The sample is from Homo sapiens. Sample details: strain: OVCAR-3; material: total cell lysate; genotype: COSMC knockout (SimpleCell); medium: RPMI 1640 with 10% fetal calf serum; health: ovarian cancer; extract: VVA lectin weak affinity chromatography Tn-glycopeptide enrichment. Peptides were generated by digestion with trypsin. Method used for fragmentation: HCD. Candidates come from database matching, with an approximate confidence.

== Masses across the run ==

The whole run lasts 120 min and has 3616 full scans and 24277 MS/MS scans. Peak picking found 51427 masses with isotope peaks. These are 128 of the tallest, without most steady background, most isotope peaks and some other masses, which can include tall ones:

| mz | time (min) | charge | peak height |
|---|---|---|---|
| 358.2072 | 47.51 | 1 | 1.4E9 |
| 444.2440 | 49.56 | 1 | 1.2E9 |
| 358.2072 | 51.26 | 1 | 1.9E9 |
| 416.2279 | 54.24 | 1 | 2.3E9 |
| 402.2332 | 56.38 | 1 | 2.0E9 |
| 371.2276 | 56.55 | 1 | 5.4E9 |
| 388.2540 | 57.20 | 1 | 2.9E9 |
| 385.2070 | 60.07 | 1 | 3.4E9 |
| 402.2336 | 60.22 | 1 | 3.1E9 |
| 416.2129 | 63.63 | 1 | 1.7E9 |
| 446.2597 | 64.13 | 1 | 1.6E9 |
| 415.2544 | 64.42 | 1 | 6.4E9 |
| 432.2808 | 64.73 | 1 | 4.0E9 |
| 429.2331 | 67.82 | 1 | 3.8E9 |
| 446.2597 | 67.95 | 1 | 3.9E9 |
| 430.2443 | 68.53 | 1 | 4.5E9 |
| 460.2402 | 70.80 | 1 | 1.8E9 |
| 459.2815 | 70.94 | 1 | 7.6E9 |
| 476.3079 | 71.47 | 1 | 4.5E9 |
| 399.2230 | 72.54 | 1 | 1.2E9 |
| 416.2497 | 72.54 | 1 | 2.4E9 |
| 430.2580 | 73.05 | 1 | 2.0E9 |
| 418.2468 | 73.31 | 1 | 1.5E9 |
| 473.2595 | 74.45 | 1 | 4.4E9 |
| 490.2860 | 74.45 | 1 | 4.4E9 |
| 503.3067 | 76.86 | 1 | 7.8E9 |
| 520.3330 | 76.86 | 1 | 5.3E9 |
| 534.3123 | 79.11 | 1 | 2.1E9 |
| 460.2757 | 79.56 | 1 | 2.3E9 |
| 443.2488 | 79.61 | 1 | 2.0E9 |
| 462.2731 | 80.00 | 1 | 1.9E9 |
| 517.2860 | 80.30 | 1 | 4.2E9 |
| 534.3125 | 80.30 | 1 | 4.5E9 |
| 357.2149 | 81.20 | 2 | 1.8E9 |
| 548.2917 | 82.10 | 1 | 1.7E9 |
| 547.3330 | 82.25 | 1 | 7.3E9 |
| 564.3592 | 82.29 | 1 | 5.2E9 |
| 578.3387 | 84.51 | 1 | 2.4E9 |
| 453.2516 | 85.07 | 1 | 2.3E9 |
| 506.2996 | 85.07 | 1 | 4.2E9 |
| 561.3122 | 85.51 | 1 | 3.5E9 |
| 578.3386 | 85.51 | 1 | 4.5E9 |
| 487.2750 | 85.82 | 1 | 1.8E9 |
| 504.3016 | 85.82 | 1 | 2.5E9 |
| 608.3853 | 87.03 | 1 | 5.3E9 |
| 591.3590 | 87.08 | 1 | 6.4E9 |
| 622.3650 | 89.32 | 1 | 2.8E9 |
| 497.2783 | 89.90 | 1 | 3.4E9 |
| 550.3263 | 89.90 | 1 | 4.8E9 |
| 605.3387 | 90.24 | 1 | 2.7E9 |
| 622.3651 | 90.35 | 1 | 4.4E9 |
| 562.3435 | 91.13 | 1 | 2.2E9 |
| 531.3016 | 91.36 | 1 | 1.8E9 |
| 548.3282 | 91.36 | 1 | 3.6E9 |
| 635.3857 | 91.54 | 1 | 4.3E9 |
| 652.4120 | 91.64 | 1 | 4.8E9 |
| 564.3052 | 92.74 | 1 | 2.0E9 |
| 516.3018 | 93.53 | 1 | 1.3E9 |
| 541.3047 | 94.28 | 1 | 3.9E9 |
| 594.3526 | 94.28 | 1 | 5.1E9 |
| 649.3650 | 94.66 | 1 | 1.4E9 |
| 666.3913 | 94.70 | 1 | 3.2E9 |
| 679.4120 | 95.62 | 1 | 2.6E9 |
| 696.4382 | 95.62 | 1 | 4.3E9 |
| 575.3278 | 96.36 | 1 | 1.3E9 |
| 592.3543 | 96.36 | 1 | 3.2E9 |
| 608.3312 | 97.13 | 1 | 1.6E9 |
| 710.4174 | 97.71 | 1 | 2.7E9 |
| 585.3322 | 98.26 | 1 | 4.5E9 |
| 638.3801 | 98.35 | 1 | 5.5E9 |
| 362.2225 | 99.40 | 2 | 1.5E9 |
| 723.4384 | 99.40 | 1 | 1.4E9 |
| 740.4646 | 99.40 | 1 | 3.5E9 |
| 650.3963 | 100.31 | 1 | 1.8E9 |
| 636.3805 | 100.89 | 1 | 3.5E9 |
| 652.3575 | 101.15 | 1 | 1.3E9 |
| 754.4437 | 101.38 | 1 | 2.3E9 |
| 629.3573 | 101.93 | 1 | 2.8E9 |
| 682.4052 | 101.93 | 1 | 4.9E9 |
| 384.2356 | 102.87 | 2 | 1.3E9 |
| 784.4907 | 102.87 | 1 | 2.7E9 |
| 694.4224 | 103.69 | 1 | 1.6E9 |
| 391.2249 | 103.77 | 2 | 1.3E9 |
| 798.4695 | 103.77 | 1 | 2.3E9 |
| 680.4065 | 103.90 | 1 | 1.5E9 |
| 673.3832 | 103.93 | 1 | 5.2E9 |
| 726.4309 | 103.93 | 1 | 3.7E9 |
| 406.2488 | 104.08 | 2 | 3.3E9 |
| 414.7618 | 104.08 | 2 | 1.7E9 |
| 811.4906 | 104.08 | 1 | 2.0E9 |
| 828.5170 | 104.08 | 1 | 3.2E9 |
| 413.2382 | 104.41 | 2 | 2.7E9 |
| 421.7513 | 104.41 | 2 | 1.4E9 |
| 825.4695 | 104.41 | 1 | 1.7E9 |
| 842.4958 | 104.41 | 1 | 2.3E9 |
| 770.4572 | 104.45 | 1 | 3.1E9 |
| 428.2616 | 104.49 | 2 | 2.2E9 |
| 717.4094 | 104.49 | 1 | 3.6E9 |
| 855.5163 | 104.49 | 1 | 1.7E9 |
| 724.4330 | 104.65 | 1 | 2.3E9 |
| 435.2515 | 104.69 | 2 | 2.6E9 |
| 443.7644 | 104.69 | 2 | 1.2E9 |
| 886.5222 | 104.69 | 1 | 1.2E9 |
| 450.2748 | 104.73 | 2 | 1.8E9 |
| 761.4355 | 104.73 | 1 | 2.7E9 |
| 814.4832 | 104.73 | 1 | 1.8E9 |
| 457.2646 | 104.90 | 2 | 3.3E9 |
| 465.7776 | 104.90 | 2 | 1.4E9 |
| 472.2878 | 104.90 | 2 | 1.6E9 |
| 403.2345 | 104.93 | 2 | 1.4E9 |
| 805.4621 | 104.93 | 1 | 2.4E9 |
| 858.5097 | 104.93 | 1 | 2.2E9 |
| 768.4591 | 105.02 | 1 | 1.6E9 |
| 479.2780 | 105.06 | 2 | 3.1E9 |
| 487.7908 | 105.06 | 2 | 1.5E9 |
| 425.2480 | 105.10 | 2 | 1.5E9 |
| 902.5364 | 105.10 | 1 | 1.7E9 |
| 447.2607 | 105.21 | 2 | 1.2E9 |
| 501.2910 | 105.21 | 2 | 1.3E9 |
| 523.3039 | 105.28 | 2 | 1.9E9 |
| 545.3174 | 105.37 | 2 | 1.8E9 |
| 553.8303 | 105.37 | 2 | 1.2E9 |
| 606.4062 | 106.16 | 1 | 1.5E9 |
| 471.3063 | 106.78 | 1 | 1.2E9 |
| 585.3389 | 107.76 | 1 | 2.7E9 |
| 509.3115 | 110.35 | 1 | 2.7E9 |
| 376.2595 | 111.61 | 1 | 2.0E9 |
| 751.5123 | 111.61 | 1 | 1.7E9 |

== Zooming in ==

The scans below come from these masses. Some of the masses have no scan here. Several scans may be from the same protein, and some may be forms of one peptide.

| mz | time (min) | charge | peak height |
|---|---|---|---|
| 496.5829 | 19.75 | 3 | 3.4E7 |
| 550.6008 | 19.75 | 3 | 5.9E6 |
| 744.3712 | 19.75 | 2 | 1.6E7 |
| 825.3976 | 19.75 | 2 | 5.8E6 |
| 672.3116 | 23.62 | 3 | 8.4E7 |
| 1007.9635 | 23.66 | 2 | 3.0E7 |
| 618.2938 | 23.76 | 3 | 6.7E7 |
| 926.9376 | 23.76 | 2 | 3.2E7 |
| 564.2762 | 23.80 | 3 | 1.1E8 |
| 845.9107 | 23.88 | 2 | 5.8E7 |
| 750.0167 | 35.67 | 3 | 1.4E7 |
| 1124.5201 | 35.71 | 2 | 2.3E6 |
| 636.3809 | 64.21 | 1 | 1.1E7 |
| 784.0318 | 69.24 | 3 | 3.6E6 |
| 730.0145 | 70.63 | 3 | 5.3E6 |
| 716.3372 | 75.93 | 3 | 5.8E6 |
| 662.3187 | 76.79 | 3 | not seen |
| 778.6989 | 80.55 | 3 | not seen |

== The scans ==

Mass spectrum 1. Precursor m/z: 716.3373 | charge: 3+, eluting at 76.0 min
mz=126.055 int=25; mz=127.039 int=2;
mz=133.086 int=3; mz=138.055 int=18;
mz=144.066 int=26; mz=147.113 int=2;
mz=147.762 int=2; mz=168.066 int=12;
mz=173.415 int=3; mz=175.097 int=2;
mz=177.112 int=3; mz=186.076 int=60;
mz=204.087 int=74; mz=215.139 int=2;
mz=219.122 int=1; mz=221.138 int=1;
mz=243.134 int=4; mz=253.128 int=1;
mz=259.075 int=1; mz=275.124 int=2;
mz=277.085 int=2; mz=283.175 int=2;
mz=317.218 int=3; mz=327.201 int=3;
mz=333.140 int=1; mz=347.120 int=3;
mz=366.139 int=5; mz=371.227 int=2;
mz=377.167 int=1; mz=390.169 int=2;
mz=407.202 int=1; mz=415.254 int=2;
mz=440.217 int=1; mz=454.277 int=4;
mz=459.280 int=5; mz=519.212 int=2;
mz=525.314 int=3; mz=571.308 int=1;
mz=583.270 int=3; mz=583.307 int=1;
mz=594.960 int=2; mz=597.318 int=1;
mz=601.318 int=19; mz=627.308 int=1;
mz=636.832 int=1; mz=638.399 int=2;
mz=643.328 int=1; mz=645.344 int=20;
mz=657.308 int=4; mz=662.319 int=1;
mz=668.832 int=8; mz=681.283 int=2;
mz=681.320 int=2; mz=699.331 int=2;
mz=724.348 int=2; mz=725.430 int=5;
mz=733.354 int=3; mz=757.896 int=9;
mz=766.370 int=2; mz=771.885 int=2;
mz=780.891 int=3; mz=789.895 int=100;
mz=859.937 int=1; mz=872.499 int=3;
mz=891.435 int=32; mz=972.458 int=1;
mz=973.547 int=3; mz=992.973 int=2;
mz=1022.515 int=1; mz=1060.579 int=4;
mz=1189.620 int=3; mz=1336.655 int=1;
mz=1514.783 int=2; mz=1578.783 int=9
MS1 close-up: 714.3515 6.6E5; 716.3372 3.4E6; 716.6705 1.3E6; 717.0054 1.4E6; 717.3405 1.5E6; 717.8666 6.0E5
Peptide call: IEM[Oxidation]ESTFSLAHGLK and O-linked sugar of composition HexNAc2Hex1 (+568.212 Da), position not fixed by the fragments (90%)
Peaks accounted for: 147.113: y1 +K, 317.218: y3 +GL, 454.277: y4 +H, 525.314: y5 +A, 638.399: y6 +L, 725.430: y7 +S, 872.499: y8 +F, 973.547: y9 +T, 1060.579: y10 +S, 1189.620: y11 +E, 1336.655: y12 +M[Oxidation], 668.832: y12++, 733.354: y13++ +E, 243.134: b2 +IE, 390.169: b3 +M[Oxidation], 519.212: b4 +E, 636.832: y12-CH4SO++, 724.348: y13-H2O++, 215.139: a2, 138.055: HexNAc fragment oxonium, 144.066: HexNAc fragment oxonium, 168.066: HexNAc-2H2O oxonium, 186.076: HexNAc-H2O oxonium, 204.087: HexNAc oxonium, 366.139: HexHexNAc oxonium, 789.895: Y0++, 891.435: Y1++, 1578.783: Y0, 259.075: internal-EM[Oxidation]-H2O, 277.085: internal-EM[Oxidation]

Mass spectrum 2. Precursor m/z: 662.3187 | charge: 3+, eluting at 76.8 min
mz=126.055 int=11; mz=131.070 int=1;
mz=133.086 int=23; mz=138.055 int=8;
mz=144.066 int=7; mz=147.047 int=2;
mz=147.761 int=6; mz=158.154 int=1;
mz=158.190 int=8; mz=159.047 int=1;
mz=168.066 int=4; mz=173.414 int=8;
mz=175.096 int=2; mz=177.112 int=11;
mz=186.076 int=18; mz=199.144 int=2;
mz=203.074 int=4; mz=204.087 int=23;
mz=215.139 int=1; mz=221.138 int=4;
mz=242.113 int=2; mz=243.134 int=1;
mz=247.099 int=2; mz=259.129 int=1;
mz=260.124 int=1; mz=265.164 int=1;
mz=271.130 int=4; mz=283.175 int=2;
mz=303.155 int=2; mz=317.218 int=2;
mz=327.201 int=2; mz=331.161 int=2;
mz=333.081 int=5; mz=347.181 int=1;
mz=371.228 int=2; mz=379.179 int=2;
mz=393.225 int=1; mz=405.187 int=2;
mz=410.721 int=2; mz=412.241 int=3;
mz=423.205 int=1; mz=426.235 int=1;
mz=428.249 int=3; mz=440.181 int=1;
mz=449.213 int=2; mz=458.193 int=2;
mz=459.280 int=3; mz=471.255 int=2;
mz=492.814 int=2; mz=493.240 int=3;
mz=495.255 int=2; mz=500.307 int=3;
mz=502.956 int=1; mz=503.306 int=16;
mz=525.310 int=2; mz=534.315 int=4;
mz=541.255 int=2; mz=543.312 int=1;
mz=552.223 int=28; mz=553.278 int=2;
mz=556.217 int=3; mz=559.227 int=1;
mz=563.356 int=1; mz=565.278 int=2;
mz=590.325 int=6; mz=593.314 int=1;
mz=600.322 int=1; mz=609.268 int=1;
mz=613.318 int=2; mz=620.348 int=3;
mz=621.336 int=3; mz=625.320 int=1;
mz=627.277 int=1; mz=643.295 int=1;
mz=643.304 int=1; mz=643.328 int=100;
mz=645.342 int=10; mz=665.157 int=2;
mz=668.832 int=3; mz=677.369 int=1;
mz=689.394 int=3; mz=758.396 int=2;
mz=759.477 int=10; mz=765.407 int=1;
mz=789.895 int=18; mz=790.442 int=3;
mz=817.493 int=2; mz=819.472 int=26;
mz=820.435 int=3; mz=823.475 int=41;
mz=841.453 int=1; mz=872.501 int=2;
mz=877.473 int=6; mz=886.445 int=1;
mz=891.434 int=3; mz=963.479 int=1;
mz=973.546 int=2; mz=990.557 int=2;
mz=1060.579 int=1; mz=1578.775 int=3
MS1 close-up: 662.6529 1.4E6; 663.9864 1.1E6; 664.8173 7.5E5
Peptide call: IEM[Oxidation]ESTFSLAHGLK and O-linked sugar of composition HexNAc2 (+406.159 Da), position not fixed by the fragments (90%)
Peaks accounted for: 317.218: y3 +GLK, 525.310: y5 +AH, 872.501: y8 +FSL, 973.546: y9 +T, 1060.579: y10 +S, 668.832: y12++ +M[Oxidation]E, 243.134: b2 +IE, 643.295: b6-CH4SO, 215.139: a2, 138.055: HexNAc fragment oxonium, 144.066: HexNAc fragment oxonium, 168.066: HexNAc-2H2O oxonium, 186.076: HexNAc-H2O oxonium, 204.087: HexNAc oxonium, 789.895: Y0++, 891.434: Y1++, 1578.775: Y0

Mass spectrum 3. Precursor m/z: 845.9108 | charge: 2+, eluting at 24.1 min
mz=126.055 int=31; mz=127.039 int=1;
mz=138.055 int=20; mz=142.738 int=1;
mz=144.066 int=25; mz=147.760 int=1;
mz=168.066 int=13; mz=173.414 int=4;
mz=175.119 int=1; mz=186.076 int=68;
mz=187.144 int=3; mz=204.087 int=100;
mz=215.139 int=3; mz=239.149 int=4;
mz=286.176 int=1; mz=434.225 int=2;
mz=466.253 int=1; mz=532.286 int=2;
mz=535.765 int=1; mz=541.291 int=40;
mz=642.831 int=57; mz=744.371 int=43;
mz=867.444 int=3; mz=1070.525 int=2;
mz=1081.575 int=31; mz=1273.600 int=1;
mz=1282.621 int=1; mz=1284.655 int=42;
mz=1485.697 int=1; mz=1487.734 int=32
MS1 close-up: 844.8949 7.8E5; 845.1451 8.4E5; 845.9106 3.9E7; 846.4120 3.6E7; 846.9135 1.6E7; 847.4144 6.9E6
Peptide call: TIATQTGPHR, carrying O-linked sugar of composition HexNAc3 (+609.238 Da) at an undetermined site (90%)
Peaks accounted for: 175.119: y1 +R, 466.253: y4 +GPH, 867.444: y8, 434.225: y8++, 215.139: b2 +TI, 286.176: b3 +A, 187.144: a2, 138.055: HexNAc fragment oxonium, 144.066: HexNAc fragment oxonium, 168.066: HexNAc-2H2O oxonium, 186.076: HexNAc-H2O oxonium, 204.087: HexNAc oxonium, 541.291: Y0++, 642.831: Y1++, 1081.575: Y0, 1284.655: Y1

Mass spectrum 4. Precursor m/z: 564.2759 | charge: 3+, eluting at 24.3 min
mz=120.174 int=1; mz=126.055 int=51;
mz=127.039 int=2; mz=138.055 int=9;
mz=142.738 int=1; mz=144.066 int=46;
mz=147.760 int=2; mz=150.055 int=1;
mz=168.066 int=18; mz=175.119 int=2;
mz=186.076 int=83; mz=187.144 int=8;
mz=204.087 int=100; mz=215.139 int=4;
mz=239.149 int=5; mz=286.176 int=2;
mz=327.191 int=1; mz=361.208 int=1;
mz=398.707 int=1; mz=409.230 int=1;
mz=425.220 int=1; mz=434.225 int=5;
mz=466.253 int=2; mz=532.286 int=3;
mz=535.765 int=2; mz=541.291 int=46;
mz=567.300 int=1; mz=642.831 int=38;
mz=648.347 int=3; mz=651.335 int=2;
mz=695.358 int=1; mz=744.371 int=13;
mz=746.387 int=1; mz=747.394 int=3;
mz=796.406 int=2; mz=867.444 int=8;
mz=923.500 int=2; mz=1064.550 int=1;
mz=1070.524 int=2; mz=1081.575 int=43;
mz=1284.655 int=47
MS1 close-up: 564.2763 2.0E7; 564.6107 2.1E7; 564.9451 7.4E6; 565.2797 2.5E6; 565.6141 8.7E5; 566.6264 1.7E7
Peptide call: TIATQTGPHR plus O-linked sugar of composition HexNAc3 (+609.238 Da), site not determined (90%)
Peaks accounted for: 175.119: y1 +R, 409.230: y3 +PH, 466.253: y4 +G, 567.300: y5 +T, 695.358: y6 +Q, 796.406: y7 +T, 398.707: y7++, 867.444: y8 +A, 434.225: y8++, 215.139: b2 +TI, 286.176: b3 +A, 425.220: y8-H2O++, 187.144: a2, 138.055: HexNAc fragment oxonium, 144.066: HexNAc fragment oxonium, 168.066: HexNAc-2H2O oxonium, 186.076: HexNAc-H2O oxonium, 204.087: HexNAc oxonium, 541.291: Y0++, 642.831: Y1++, 1081.575: Y0, 1284.655: Y1

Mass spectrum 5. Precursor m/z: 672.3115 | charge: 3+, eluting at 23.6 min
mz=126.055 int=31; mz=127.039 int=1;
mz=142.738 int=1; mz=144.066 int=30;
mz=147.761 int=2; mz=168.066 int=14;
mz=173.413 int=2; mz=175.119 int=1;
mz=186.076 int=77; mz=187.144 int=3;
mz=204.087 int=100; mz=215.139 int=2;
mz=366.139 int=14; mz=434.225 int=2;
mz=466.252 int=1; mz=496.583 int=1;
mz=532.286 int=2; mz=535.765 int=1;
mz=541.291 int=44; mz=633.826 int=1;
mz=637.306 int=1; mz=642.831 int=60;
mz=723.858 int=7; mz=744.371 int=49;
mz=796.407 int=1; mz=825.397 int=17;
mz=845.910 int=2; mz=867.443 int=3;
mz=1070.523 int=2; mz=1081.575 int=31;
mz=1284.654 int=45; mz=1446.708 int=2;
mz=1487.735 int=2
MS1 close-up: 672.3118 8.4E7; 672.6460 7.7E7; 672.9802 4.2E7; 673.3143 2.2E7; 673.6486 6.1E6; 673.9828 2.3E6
Peptide call: TIATQTGPHR with O-linked sugar of composition HexNAc3Hex2 (+933.344 Da); the site is not settled (90%)
Peaks accounted for: 175.119: y1 +R, 466.252: y4 +GPH, 796.407: y7 +TQT, 867.443: y8 +A, 434.225: y8++, 215.139: b2 +TI, 187.144: a2, 144.066: HexNAc fragment oxonium, 168.066: HexNAc-2H2O oxonium, 186.076: HexNAc-H2O oxonium, 204.087: HexNAc oxonium, 366.139: HexHexNAc oxonium, 541.291: Y0++, 642.831: Y1++, 1081.575: Y0, 1284.654: Y1

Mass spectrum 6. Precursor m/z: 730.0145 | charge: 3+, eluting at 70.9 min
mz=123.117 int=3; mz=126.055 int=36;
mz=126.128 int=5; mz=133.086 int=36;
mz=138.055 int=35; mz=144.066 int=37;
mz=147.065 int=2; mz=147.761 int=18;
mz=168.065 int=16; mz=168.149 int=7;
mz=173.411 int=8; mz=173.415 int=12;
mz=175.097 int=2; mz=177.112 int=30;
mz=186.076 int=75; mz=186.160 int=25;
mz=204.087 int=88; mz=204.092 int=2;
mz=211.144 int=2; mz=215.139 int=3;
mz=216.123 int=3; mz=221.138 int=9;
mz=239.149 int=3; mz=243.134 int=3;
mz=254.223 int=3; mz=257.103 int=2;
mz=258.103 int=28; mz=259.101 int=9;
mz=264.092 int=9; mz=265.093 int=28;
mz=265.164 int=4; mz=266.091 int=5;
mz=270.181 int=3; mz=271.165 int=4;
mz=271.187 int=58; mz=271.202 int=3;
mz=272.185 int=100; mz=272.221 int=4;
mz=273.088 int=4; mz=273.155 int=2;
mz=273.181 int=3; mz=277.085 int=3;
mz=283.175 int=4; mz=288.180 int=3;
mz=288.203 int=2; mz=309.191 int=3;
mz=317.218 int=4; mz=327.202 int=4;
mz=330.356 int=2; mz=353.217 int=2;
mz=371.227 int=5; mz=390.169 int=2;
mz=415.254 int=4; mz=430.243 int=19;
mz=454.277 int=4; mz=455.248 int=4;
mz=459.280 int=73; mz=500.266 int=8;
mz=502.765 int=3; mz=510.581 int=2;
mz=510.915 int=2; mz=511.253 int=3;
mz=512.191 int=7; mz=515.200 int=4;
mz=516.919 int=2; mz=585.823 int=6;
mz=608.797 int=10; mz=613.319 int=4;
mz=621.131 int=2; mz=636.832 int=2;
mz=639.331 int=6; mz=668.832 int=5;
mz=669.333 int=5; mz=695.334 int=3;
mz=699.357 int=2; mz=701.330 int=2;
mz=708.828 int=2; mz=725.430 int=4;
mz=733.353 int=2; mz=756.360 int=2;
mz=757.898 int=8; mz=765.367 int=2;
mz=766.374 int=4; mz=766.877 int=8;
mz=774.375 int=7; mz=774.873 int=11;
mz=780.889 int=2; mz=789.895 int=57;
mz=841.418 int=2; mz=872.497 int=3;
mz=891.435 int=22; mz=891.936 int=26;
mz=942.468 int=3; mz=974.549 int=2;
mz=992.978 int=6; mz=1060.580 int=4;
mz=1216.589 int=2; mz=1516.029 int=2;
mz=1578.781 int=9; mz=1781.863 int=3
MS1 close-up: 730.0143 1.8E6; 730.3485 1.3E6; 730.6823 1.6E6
Peptide call: IEM[Oxidation]ESTFSLAHGLK with O-linked sugar of composition HexNAc3 (+609.238 Da) (unlocalised) (90%)
Peaks accounted for: 317.218: y3 +GLK, 454.277: y4 +H, 725.430: y7 +SLA, 872.497: y8 +F, 1060.580: y10 +ST, 668.832: y12++ +M[Oxidation]E, 733.353: y13++ +E, 243.134: b2 +IE, 390.169: b3 +M[Oxidation], 636.832: y12-CH4SO++, 215.139: a2, 138.055: HexNAc fragment oxonium, 144.066: HexNAc fragment oxonium, 168.065: HexNAc-2H2O oxonium, 186.076: HexNAc-H2O oxonium, 204.087: HexNAc oxonium, 789.895: Y0++, 891.435: Y1++, 1578.781: Y0, 1781.863: Y1, 669.333: y12++ isotope, 891.936: Y1++ isotope

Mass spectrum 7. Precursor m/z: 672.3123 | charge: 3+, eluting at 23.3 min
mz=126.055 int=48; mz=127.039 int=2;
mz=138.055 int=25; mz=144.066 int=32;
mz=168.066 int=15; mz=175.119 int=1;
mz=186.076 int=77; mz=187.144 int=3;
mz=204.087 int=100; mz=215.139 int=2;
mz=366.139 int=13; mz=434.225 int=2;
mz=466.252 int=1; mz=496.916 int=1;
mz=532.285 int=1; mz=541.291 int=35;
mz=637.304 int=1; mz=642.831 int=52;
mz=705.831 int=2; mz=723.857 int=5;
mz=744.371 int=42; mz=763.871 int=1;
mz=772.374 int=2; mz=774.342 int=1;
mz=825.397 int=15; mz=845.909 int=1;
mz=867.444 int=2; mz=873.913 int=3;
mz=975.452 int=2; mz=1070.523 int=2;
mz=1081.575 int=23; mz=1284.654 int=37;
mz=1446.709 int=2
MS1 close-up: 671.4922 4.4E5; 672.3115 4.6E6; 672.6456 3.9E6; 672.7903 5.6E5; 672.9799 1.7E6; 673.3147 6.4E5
Peptide call: none found

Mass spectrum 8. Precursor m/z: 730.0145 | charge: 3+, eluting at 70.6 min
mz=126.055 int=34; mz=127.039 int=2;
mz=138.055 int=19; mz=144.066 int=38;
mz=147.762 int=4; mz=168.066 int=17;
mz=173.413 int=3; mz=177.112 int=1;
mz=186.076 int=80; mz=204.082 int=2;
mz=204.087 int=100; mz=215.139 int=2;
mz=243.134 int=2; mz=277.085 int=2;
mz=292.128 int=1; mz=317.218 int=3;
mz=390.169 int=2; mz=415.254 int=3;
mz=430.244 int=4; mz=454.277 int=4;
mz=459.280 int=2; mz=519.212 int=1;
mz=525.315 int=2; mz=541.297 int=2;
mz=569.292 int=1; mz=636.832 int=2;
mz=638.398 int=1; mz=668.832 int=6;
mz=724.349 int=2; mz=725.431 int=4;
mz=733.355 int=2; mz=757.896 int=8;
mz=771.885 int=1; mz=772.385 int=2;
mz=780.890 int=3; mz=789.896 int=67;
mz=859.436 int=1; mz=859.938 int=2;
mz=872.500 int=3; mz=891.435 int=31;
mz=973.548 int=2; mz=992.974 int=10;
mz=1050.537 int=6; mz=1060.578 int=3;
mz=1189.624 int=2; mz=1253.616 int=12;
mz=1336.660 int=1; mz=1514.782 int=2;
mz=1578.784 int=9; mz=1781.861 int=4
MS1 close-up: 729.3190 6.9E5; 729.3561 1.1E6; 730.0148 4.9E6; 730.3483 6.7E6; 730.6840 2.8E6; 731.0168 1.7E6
Peptide call: IEM[Oxidation]ESTFSLAHGLK, carrying O-linked sugar of composition HexNAc3 (+609.238 Da) at an undetermined site (90%)
Peaks accounted for: 317.218: y3 +GLK, 454.277: y4 +H, 525.315: y5 +A, 638.398: y6 +L, 725.431: y7 +S, 872.500: y8 +F, 973.548: y9 +T, 1060.578: y10 +S, 1189.624: y11 +E, 1336.660: y12 +M[Oxidation], 668.832: y12++, 733.355: y13++ +E, 243.134: b2 +IE, 390.169: b3 +M[Oxidation], 519.212: b4 +E, 636.832: y12-CH4SO++, 724.349: y13-H2O++, 215.139: a2, 138.055: HexNAc fragment oxonium, 144.066: HexNAc fragment oxonium, 168.066: HexNAc-2H2O oxonium, 186.076: HexNAc-H2O oxonium, 204.087: HexNAc oxonium, 789.896: Y0++, 891.435: Y1++, 1578.784: Y0, 1781.861: Y1, 277.085: internal-EM[Oxidation]

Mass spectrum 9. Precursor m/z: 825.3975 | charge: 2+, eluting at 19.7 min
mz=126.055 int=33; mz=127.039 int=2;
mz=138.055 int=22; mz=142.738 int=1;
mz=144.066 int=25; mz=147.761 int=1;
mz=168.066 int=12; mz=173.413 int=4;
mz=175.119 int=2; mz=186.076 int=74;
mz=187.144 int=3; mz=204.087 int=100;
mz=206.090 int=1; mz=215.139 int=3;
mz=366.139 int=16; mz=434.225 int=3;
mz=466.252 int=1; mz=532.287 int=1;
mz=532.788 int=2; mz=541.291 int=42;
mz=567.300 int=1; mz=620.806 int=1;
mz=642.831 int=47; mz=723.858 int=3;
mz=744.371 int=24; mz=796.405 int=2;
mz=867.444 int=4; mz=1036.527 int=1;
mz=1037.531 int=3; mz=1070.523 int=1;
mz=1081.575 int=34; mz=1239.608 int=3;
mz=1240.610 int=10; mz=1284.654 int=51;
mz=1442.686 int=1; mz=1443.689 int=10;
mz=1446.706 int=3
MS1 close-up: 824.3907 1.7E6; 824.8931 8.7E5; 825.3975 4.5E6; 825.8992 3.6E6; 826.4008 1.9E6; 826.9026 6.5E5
Peptide call: TIATQTGPHR with O-linked sugar of composition HexNAc2Hex1 (+568.212 Da) (unlocalised) (90%)
Peaks accounted for: 175.119: y1 +R, 466.252: y4 +GPH, 567.300: y5 +T, 796.405: y7 +TQ, 867.444: y8 +A, 434.225: y8++, 215.139: b2 +TI, 187.144: a2, 138.055: HexNAc fragment oxonium, 144.066: HexNAc fragment oxonium, 168.066: HexNAc-2H2O oxonium, 186.076: HexNAc-H2O oxonium, 204.087: HexNAc oxonium, 366.139: HexHexNAc oxonium, 541.291: Y0++, 642.831: Y1++, 1081.575: Y0, 1284.654: Y1

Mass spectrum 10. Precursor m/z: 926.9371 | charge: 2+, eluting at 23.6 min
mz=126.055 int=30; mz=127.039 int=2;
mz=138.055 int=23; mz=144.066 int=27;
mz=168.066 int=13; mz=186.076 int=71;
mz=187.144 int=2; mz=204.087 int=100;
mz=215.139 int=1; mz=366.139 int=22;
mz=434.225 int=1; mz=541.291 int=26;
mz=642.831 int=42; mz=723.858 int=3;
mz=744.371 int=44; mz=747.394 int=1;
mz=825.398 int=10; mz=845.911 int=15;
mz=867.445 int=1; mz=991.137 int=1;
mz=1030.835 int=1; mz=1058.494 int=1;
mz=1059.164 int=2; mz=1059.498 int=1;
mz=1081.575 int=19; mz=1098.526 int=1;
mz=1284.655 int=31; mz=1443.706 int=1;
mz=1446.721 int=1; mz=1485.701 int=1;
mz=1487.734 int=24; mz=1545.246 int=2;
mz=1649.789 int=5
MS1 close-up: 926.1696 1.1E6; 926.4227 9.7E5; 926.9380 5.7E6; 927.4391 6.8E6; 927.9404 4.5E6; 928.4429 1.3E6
Peptide call: none found

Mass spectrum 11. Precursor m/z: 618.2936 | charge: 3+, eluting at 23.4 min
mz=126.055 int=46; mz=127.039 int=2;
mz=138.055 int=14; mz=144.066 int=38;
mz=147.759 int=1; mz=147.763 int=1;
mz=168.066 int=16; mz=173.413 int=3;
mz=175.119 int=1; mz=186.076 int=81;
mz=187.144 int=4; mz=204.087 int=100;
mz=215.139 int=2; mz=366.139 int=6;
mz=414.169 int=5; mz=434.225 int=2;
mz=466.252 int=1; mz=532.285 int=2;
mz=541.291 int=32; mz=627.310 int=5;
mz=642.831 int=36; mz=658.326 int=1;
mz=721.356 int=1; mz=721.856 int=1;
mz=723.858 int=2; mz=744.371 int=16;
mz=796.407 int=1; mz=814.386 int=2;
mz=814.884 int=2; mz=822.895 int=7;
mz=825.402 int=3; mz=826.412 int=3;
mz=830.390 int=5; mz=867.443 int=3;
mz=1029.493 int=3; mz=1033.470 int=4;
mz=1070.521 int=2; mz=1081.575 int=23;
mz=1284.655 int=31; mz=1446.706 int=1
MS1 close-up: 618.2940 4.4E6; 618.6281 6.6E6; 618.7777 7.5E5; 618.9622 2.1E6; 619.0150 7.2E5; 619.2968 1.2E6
Peptide call: TIATQTGPHR with O-linked sugar of composition HexNAc3Hex1 (+771.291 Da) (unlocalised) (90%)
Peaks accounted for: 175.119: y1 +R, 466.252: y4 +GPH, 796.407: y7 +TQT, 867.443: y8 +A, 434.225: y8++, 215.139: b2 +TI, 187.144: a2, 138.055: HexNAc fragment oxonium, 144.066: HexNAc fragment oxonium, 168.066: HexNAc-2H2O oxonium, 186.076: HexNAc-H2O oxonium, 204.087: HexNAc oxonium, 366.139: HexHexNAc oxonium, 541.291: Y0++, 642.831: Y1++, 1081.575: Y0, 1284.655: Y1

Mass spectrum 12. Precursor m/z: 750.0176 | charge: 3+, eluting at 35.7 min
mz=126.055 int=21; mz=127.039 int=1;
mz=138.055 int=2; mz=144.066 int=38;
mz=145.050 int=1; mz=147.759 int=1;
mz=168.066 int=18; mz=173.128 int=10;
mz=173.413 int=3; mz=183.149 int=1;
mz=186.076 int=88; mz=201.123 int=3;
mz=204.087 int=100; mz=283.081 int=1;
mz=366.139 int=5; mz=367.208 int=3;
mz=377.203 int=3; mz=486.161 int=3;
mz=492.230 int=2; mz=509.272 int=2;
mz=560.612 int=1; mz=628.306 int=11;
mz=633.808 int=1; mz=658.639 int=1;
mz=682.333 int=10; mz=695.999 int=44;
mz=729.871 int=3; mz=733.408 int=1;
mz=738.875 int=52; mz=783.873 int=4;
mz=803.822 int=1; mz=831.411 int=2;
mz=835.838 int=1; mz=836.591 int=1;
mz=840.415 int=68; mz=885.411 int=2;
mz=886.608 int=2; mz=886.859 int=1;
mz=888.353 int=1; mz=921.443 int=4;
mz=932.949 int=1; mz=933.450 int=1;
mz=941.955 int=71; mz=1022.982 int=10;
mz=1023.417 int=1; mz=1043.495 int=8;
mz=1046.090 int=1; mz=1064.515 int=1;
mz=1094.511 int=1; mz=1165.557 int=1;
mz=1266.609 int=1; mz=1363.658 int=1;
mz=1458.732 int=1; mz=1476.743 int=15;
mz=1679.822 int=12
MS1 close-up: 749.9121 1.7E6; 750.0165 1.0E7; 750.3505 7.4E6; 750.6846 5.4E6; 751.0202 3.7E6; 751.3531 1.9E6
Peptide call: IPTTSEDIKDTEK with O-linked sugar of composition HexNAc3Hex1 (+771.291 Da); the site is not settled (90%)
Peaks accounted for: 377.203: y3 +TEK, 492.230: y4 +D, 733.408: y6 +IK, 367.208: y6++, 1064.515: y9 +SED, 1165.557: y10 +T, 1266.609: y11 +T, 633.808: y11++, 1363.658: y12 +P, 682.333: y12++, 831.411: y7-NH3, 183.149: a2, 138.055: HexNAc fragment oxonium, 144.066: HexNAc fragment oxonium, 168.066: HexNAc-2H2O oxonium, 186.076: HexNAc-H2O oxonium, 204.087: HexNAc oxonium, 366.139: HexHexNAc oxonium, 560.612: Y1+++, 738.875: Y0++, 840.415: Y1++, 1476.743: Y0, 1679.822: Y1

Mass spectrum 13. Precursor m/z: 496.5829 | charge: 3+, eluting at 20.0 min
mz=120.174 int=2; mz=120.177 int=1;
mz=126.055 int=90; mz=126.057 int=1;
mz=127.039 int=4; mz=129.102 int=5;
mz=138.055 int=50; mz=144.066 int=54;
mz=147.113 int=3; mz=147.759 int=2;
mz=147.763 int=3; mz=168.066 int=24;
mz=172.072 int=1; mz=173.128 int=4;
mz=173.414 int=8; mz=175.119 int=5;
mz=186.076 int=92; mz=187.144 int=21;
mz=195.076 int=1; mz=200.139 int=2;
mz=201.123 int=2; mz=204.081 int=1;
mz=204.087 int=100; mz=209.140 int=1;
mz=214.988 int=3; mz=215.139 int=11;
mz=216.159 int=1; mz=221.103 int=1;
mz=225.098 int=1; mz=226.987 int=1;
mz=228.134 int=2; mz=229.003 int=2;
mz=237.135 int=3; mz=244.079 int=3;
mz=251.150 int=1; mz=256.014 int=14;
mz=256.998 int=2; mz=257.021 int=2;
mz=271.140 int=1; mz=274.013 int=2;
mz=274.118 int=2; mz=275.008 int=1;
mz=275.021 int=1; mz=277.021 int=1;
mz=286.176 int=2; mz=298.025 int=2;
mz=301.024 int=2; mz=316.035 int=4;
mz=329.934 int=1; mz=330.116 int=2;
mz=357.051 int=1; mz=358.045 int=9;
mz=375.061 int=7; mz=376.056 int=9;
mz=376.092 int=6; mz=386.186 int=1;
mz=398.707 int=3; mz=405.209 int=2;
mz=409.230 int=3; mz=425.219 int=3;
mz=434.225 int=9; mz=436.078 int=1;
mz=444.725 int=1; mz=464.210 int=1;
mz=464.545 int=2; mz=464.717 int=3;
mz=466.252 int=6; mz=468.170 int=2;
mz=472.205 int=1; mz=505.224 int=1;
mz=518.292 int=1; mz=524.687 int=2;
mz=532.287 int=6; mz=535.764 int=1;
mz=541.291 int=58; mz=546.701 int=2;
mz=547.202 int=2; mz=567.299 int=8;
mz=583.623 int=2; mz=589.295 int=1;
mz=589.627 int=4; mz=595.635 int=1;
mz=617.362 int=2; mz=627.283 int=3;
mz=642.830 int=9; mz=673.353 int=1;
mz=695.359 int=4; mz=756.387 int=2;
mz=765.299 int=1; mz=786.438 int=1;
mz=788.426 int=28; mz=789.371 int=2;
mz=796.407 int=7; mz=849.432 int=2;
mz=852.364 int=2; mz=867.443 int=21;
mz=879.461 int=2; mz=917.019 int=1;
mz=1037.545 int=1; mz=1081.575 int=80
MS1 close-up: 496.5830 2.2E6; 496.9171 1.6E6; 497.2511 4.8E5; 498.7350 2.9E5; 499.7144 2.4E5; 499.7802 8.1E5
Peptide call: TIATQTGPHR and O-linked sugar of composition HexNAc2 (+406.159 Da), position not fixed by the fragments (90%)
Peaks accounted for: 175.119: y1 +R, 409.230: y3 +PH, 466.252: y4 +G, 567.299: y5 +T, 695.359: y6 +Q, 796.407: y7 +T, 398.707: y7++, 867.443: y8 +A, 434.225: y8++, 215.139: b2 +TI, 286.176: b3 +A, 673.353: b7, 849.432: y8-H2O, 425.219: y8-H2O++, 187.144: a2, 138.055: HexNAc fragment oxonium, 144.066: HexNAc fragment oxonium, 168.066: HexNAc-2H2O oxonium, 186.076: HexNAc-H2O oxonium, 204.087: HexNAc oxonium, 541.291: Y0++, 642.830: Y1++, 1081.575: Y0

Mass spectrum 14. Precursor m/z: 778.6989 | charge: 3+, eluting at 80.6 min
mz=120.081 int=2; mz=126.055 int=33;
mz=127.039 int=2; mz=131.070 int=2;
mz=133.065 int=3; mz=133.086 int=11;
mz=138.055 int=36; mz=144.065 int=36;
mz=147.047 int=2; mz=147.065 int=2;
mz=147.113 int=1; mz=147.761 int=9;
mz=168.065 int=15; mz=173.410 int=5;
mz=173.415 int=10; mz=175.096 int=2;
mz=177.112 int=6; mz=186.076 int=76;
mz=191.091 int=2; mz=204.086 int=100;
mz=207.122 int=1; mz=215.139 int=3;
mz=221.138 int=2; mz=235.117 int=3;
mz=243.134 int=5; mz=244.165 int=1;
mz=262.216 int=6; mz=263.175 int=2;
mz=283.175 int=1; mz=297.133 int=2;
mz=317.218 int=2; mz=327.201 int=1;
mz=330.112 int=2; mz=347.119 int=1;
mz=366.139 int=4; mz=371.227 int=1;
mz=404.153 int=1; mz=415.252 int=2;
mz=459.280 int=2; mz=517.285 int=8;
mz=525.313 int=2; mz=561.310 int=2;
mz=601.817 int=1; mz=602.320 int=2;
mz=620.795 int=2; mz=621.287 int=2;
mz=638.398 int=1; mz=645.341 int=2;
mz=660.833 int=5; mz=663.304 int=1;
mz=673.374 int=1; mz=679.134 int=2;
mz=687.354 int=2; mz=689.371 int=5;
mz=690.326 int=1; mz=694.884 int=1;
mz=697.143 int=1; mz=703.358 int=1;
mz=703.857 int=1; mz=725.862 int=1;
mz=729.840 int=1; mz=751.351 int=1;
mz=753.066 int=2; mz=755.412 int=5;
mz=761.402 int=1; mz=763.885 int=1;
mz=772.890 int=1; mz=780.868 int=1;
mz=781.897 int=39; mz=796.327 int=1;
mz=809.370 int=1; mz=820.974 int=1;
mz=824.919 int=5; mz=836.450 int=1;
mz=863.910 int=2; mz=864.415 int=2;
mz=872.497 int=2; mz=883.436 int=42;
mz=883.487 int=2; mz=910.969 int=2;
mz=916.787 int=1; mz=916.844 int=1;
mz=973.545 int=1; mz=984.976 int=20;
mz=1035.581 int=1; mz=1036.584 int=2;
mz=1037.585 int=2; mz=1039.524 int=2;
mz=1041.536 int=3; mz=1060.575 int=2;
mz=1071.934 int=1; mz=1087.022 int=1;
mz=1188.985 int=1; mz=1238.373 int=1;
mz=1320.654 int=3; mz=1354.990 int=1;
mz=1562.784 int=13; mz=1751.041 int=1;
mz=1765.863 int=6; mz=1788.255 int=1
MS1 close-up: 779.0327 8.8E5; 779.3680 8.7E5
Peptide call: IEMESTFSLAHGLK with O-linked sugar of composition HexNAc3Hex1 (+771.291 Da) (unlocalised) (90%)
Peaks accounted for: 147.113: y1 +K, 317.218: y3 +GL, 525.313: y5 +AH, 638.398: y6 +L, 872.497: y8 +FS, 973.545: y9 +T, 1060.575: y10 +S, 1320.654: y12 +ME, 660.833: y12++, 243.134: b2 +IE, 215.139: a2, 138.055: HexNAc fragment oxonium, 144.065: HexNAc fragment oxonium, 168.065: HexNAc-2H2O oxonium, 186.076: HexNAc-H2O oxonium, 204.086: HexNAc oxonium, 366.139: HexHexNAc oxonium, 781.897: Y0++, 883.436: Y1++, 1562.784: Y0, 1765.863: Y1, 120.081: imm F

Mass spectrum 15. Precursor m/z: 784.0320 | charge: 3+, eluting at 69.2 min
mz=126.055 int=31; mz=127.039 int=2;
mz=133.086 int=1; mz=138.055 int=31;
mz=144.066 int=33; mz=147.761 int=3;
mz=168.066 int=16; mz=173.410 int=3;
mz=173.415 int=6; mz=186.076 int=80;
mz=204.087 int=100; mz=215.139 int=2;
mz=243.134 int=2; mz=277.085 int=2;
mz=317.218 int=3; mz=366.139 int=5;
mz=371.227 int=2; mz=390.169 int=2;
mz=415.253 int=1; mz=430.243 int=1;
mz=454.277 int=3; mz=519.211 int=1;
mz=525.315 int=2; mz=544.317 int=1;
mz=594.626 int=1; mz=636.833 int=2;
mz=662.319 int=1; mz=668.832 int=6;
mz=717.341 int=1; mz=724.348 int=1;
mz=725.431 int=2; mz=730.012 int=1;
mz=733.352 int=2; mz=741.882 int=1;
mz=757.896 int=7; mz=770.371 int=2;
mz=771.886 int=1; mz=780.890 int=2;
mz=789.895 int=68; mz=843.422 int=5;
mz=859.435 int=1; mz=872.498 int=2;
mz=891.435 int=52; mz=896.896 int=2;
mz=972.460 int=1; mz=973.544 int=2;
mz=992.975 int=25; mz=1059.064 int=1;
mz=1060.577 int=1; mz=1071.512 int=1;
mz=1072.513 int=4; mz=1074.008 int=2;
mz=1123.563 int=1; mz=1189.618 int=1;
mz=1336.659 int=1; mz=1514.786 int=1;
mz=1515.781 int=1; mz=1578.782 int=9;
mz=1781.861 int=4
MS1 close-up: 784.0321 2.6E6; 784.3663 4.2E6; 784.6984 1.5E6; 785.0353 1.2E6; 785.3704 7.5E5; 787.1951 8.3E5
Peptide call: IEM[Oxidation]ESTFSLAHGLK and O-linked sugar of composition HexNAc3Hex1 (+771.291 Da), position not fixed by the fragments (90%)
Peaks accounted for: 317.218: y3 +GLK, 454.277: y4 +H, 525.315: y5 +A, 725.431: y7 +SL, 872.498: y8 +F, 973.544: y9 +T, 1060.577: y10 +S, 1189.618: y11 +E, 1336.659: y12 +M[Oxidation], 668.832: y12++, 733.352: y13++ +E, 243.134: b2 +IE, 390.169: b3 +M[Oxidation], 519.211: b4 +E, 636.833: y12-CH4SO++, 724.348: y13-H2O++, 215.139: a2, 138.055: HexNAc fragment oxonium, 144.066: HexNAc fragment oxonium, 168.066: HexNAc-2H2O oxonium, 186.076: HexNAc-H2O oxonium, 204.087: HexNAc oxonium, 366.139: HexHexNAc oxonium, 594.626: Y1+++, 789.895: Y0++, 891.435: Y1++, 1578.782: Y0, 1781.861: Y1, 277.085: internal-EM[Oxidation]

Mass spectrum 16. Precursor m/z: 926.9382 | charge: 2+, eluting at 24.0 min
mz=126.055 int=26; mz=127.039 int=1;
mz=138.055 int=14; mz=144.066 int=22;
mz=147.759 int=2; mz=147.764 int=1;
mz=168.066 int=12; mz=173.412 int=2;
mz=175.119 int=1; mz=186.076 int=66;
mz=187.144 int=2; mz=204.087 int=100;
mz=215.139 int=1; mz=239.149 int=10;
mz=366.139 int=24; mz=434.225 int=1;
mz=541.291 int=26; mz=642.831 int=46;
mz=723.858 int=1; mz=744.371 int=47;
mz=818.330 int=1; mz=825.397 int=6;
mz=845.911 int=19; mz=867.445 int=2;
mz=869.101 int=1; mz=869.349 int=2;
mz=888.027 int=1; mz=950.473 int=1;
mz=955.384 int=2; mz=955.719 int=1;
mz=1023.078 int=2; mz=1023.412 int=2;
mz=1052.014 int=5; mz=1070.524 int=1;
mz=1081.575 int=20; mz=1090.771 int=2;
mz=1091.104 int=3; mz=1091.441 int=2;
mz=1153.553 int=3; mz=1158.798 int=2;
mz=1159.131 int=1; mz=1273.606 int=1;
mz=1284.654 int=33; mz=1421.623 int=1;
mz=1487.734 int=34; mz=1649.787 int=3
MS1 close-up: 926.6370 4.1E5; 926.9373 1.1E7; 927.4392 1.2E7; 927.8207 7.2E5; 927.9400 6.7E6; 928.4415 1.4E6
Peptide call: none found

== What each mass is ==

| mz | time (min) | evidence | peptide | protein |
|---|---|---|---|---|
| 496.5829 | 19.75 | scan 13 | TIATQTGPHR, carrying O-linked sugar of composition HexNAc2 (+406.159 Da) at an undetermined site | MUC16 |
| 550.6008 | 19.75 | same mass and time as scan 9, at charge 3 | TIATQTGPHR + O-linked sugar of composition HexNAc2Hex1 (+568.212 Da) (site open) | MUC16 |
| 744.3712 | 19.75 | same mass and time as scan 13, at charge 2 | TIATQTGPHR plus O-linked sugar of composition HexNAc2 (+406.159 Da), site not determined | MUC16 |
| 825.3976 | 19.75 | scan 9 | TIATQTGPHR with O-linked sugar of composition HexNAc2Hex1 (+568.212 Da); the site is not settled | MUC16 |
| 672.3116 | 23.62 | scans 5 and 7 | TIATQTGPHR with O-linked sugar of composition HexNAc3Hex2 (+933.344 Da) (unlocalised) | MUC16 |
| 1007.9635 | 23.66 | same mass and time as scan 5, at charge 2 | TIATQTGPHR, carrying O-linked sugar of composition HexNAc3Hex2 (+933.344 Da) at an undetermined site | MUC16 |
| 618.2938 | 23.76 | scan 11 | TIATQTGPHR and O-linked sugar of composition HexNAc3Hex1 (+771.291 Da), position not fixed by the fragments | MUC16 |
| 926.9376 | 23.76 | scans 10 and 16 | unlabelled | - |
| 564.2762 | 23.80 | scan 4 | TIATQTGPHR with O-linked sugar of composition HexNAc3 (+609.238 Da); the site is not settled | MUC16 |
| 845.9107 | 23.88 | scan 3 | TIATQTGPHR with O-linked sugar of composition HexNAc3 (+609.238 Da) (unlocalised) | MUC16 |
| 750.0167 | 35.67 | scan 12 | IPTTSEDIKDTEK with O-linked sugar of composition HexNAc3Hex1 (+771.291 Da); the site is not settled | MUC16 |
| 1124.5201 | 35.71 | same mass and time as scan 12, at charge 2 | IPTTSEDIKDTEK, carrying O-linked sugar of composition HexNAc3Hex1 (+771.291 Da) at an undetermined site | MUC16 |
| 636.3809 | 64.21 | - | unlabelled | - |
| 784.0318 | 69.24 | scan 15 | IEM[Oxidation]ESTFSLAHGLK, carrying O-linked sugar of composition HexNAc3Hex1 (+771.291 Da) at an undetermined site | MUC16 |
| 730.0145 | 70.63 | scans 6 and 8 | IEM[Oxidation]ESTFSLAHGLK + O-linked sugar of composition HexNAc3 (+609.238 Da) (site open) | MUC16 |
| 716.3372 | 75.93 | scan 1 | IEM[Oxidation]ESTFSLAHGLK, carrying O-linked sugar of composition HexNAc2Hex1 (+568.212 Da) at an undetermined site | MUC16 |
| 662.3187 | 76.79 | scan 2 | IEM[Oxidation]ESTFSLAHGLK + O-linked sugar of composition HexNAc2 (+406.159 Da) (site open) | MUC16 |
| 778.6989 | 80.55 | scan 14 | IEMESTFSLAHGLK with O-linked sugar of composition HexNAc3Hex1 (+771.291 Da); the site is not settled | MUC16 |

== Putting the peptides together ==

- Scans 1, 2, 3, 4, 5, 6, 8, 9, 11, 12, 13, 14 and 15: 3 peptides of Mucin-16 (MUC16, Q8WXI7). These scans cover residues 6444-6453, 6573-6585 and 6647-6660 of its 14507 residues.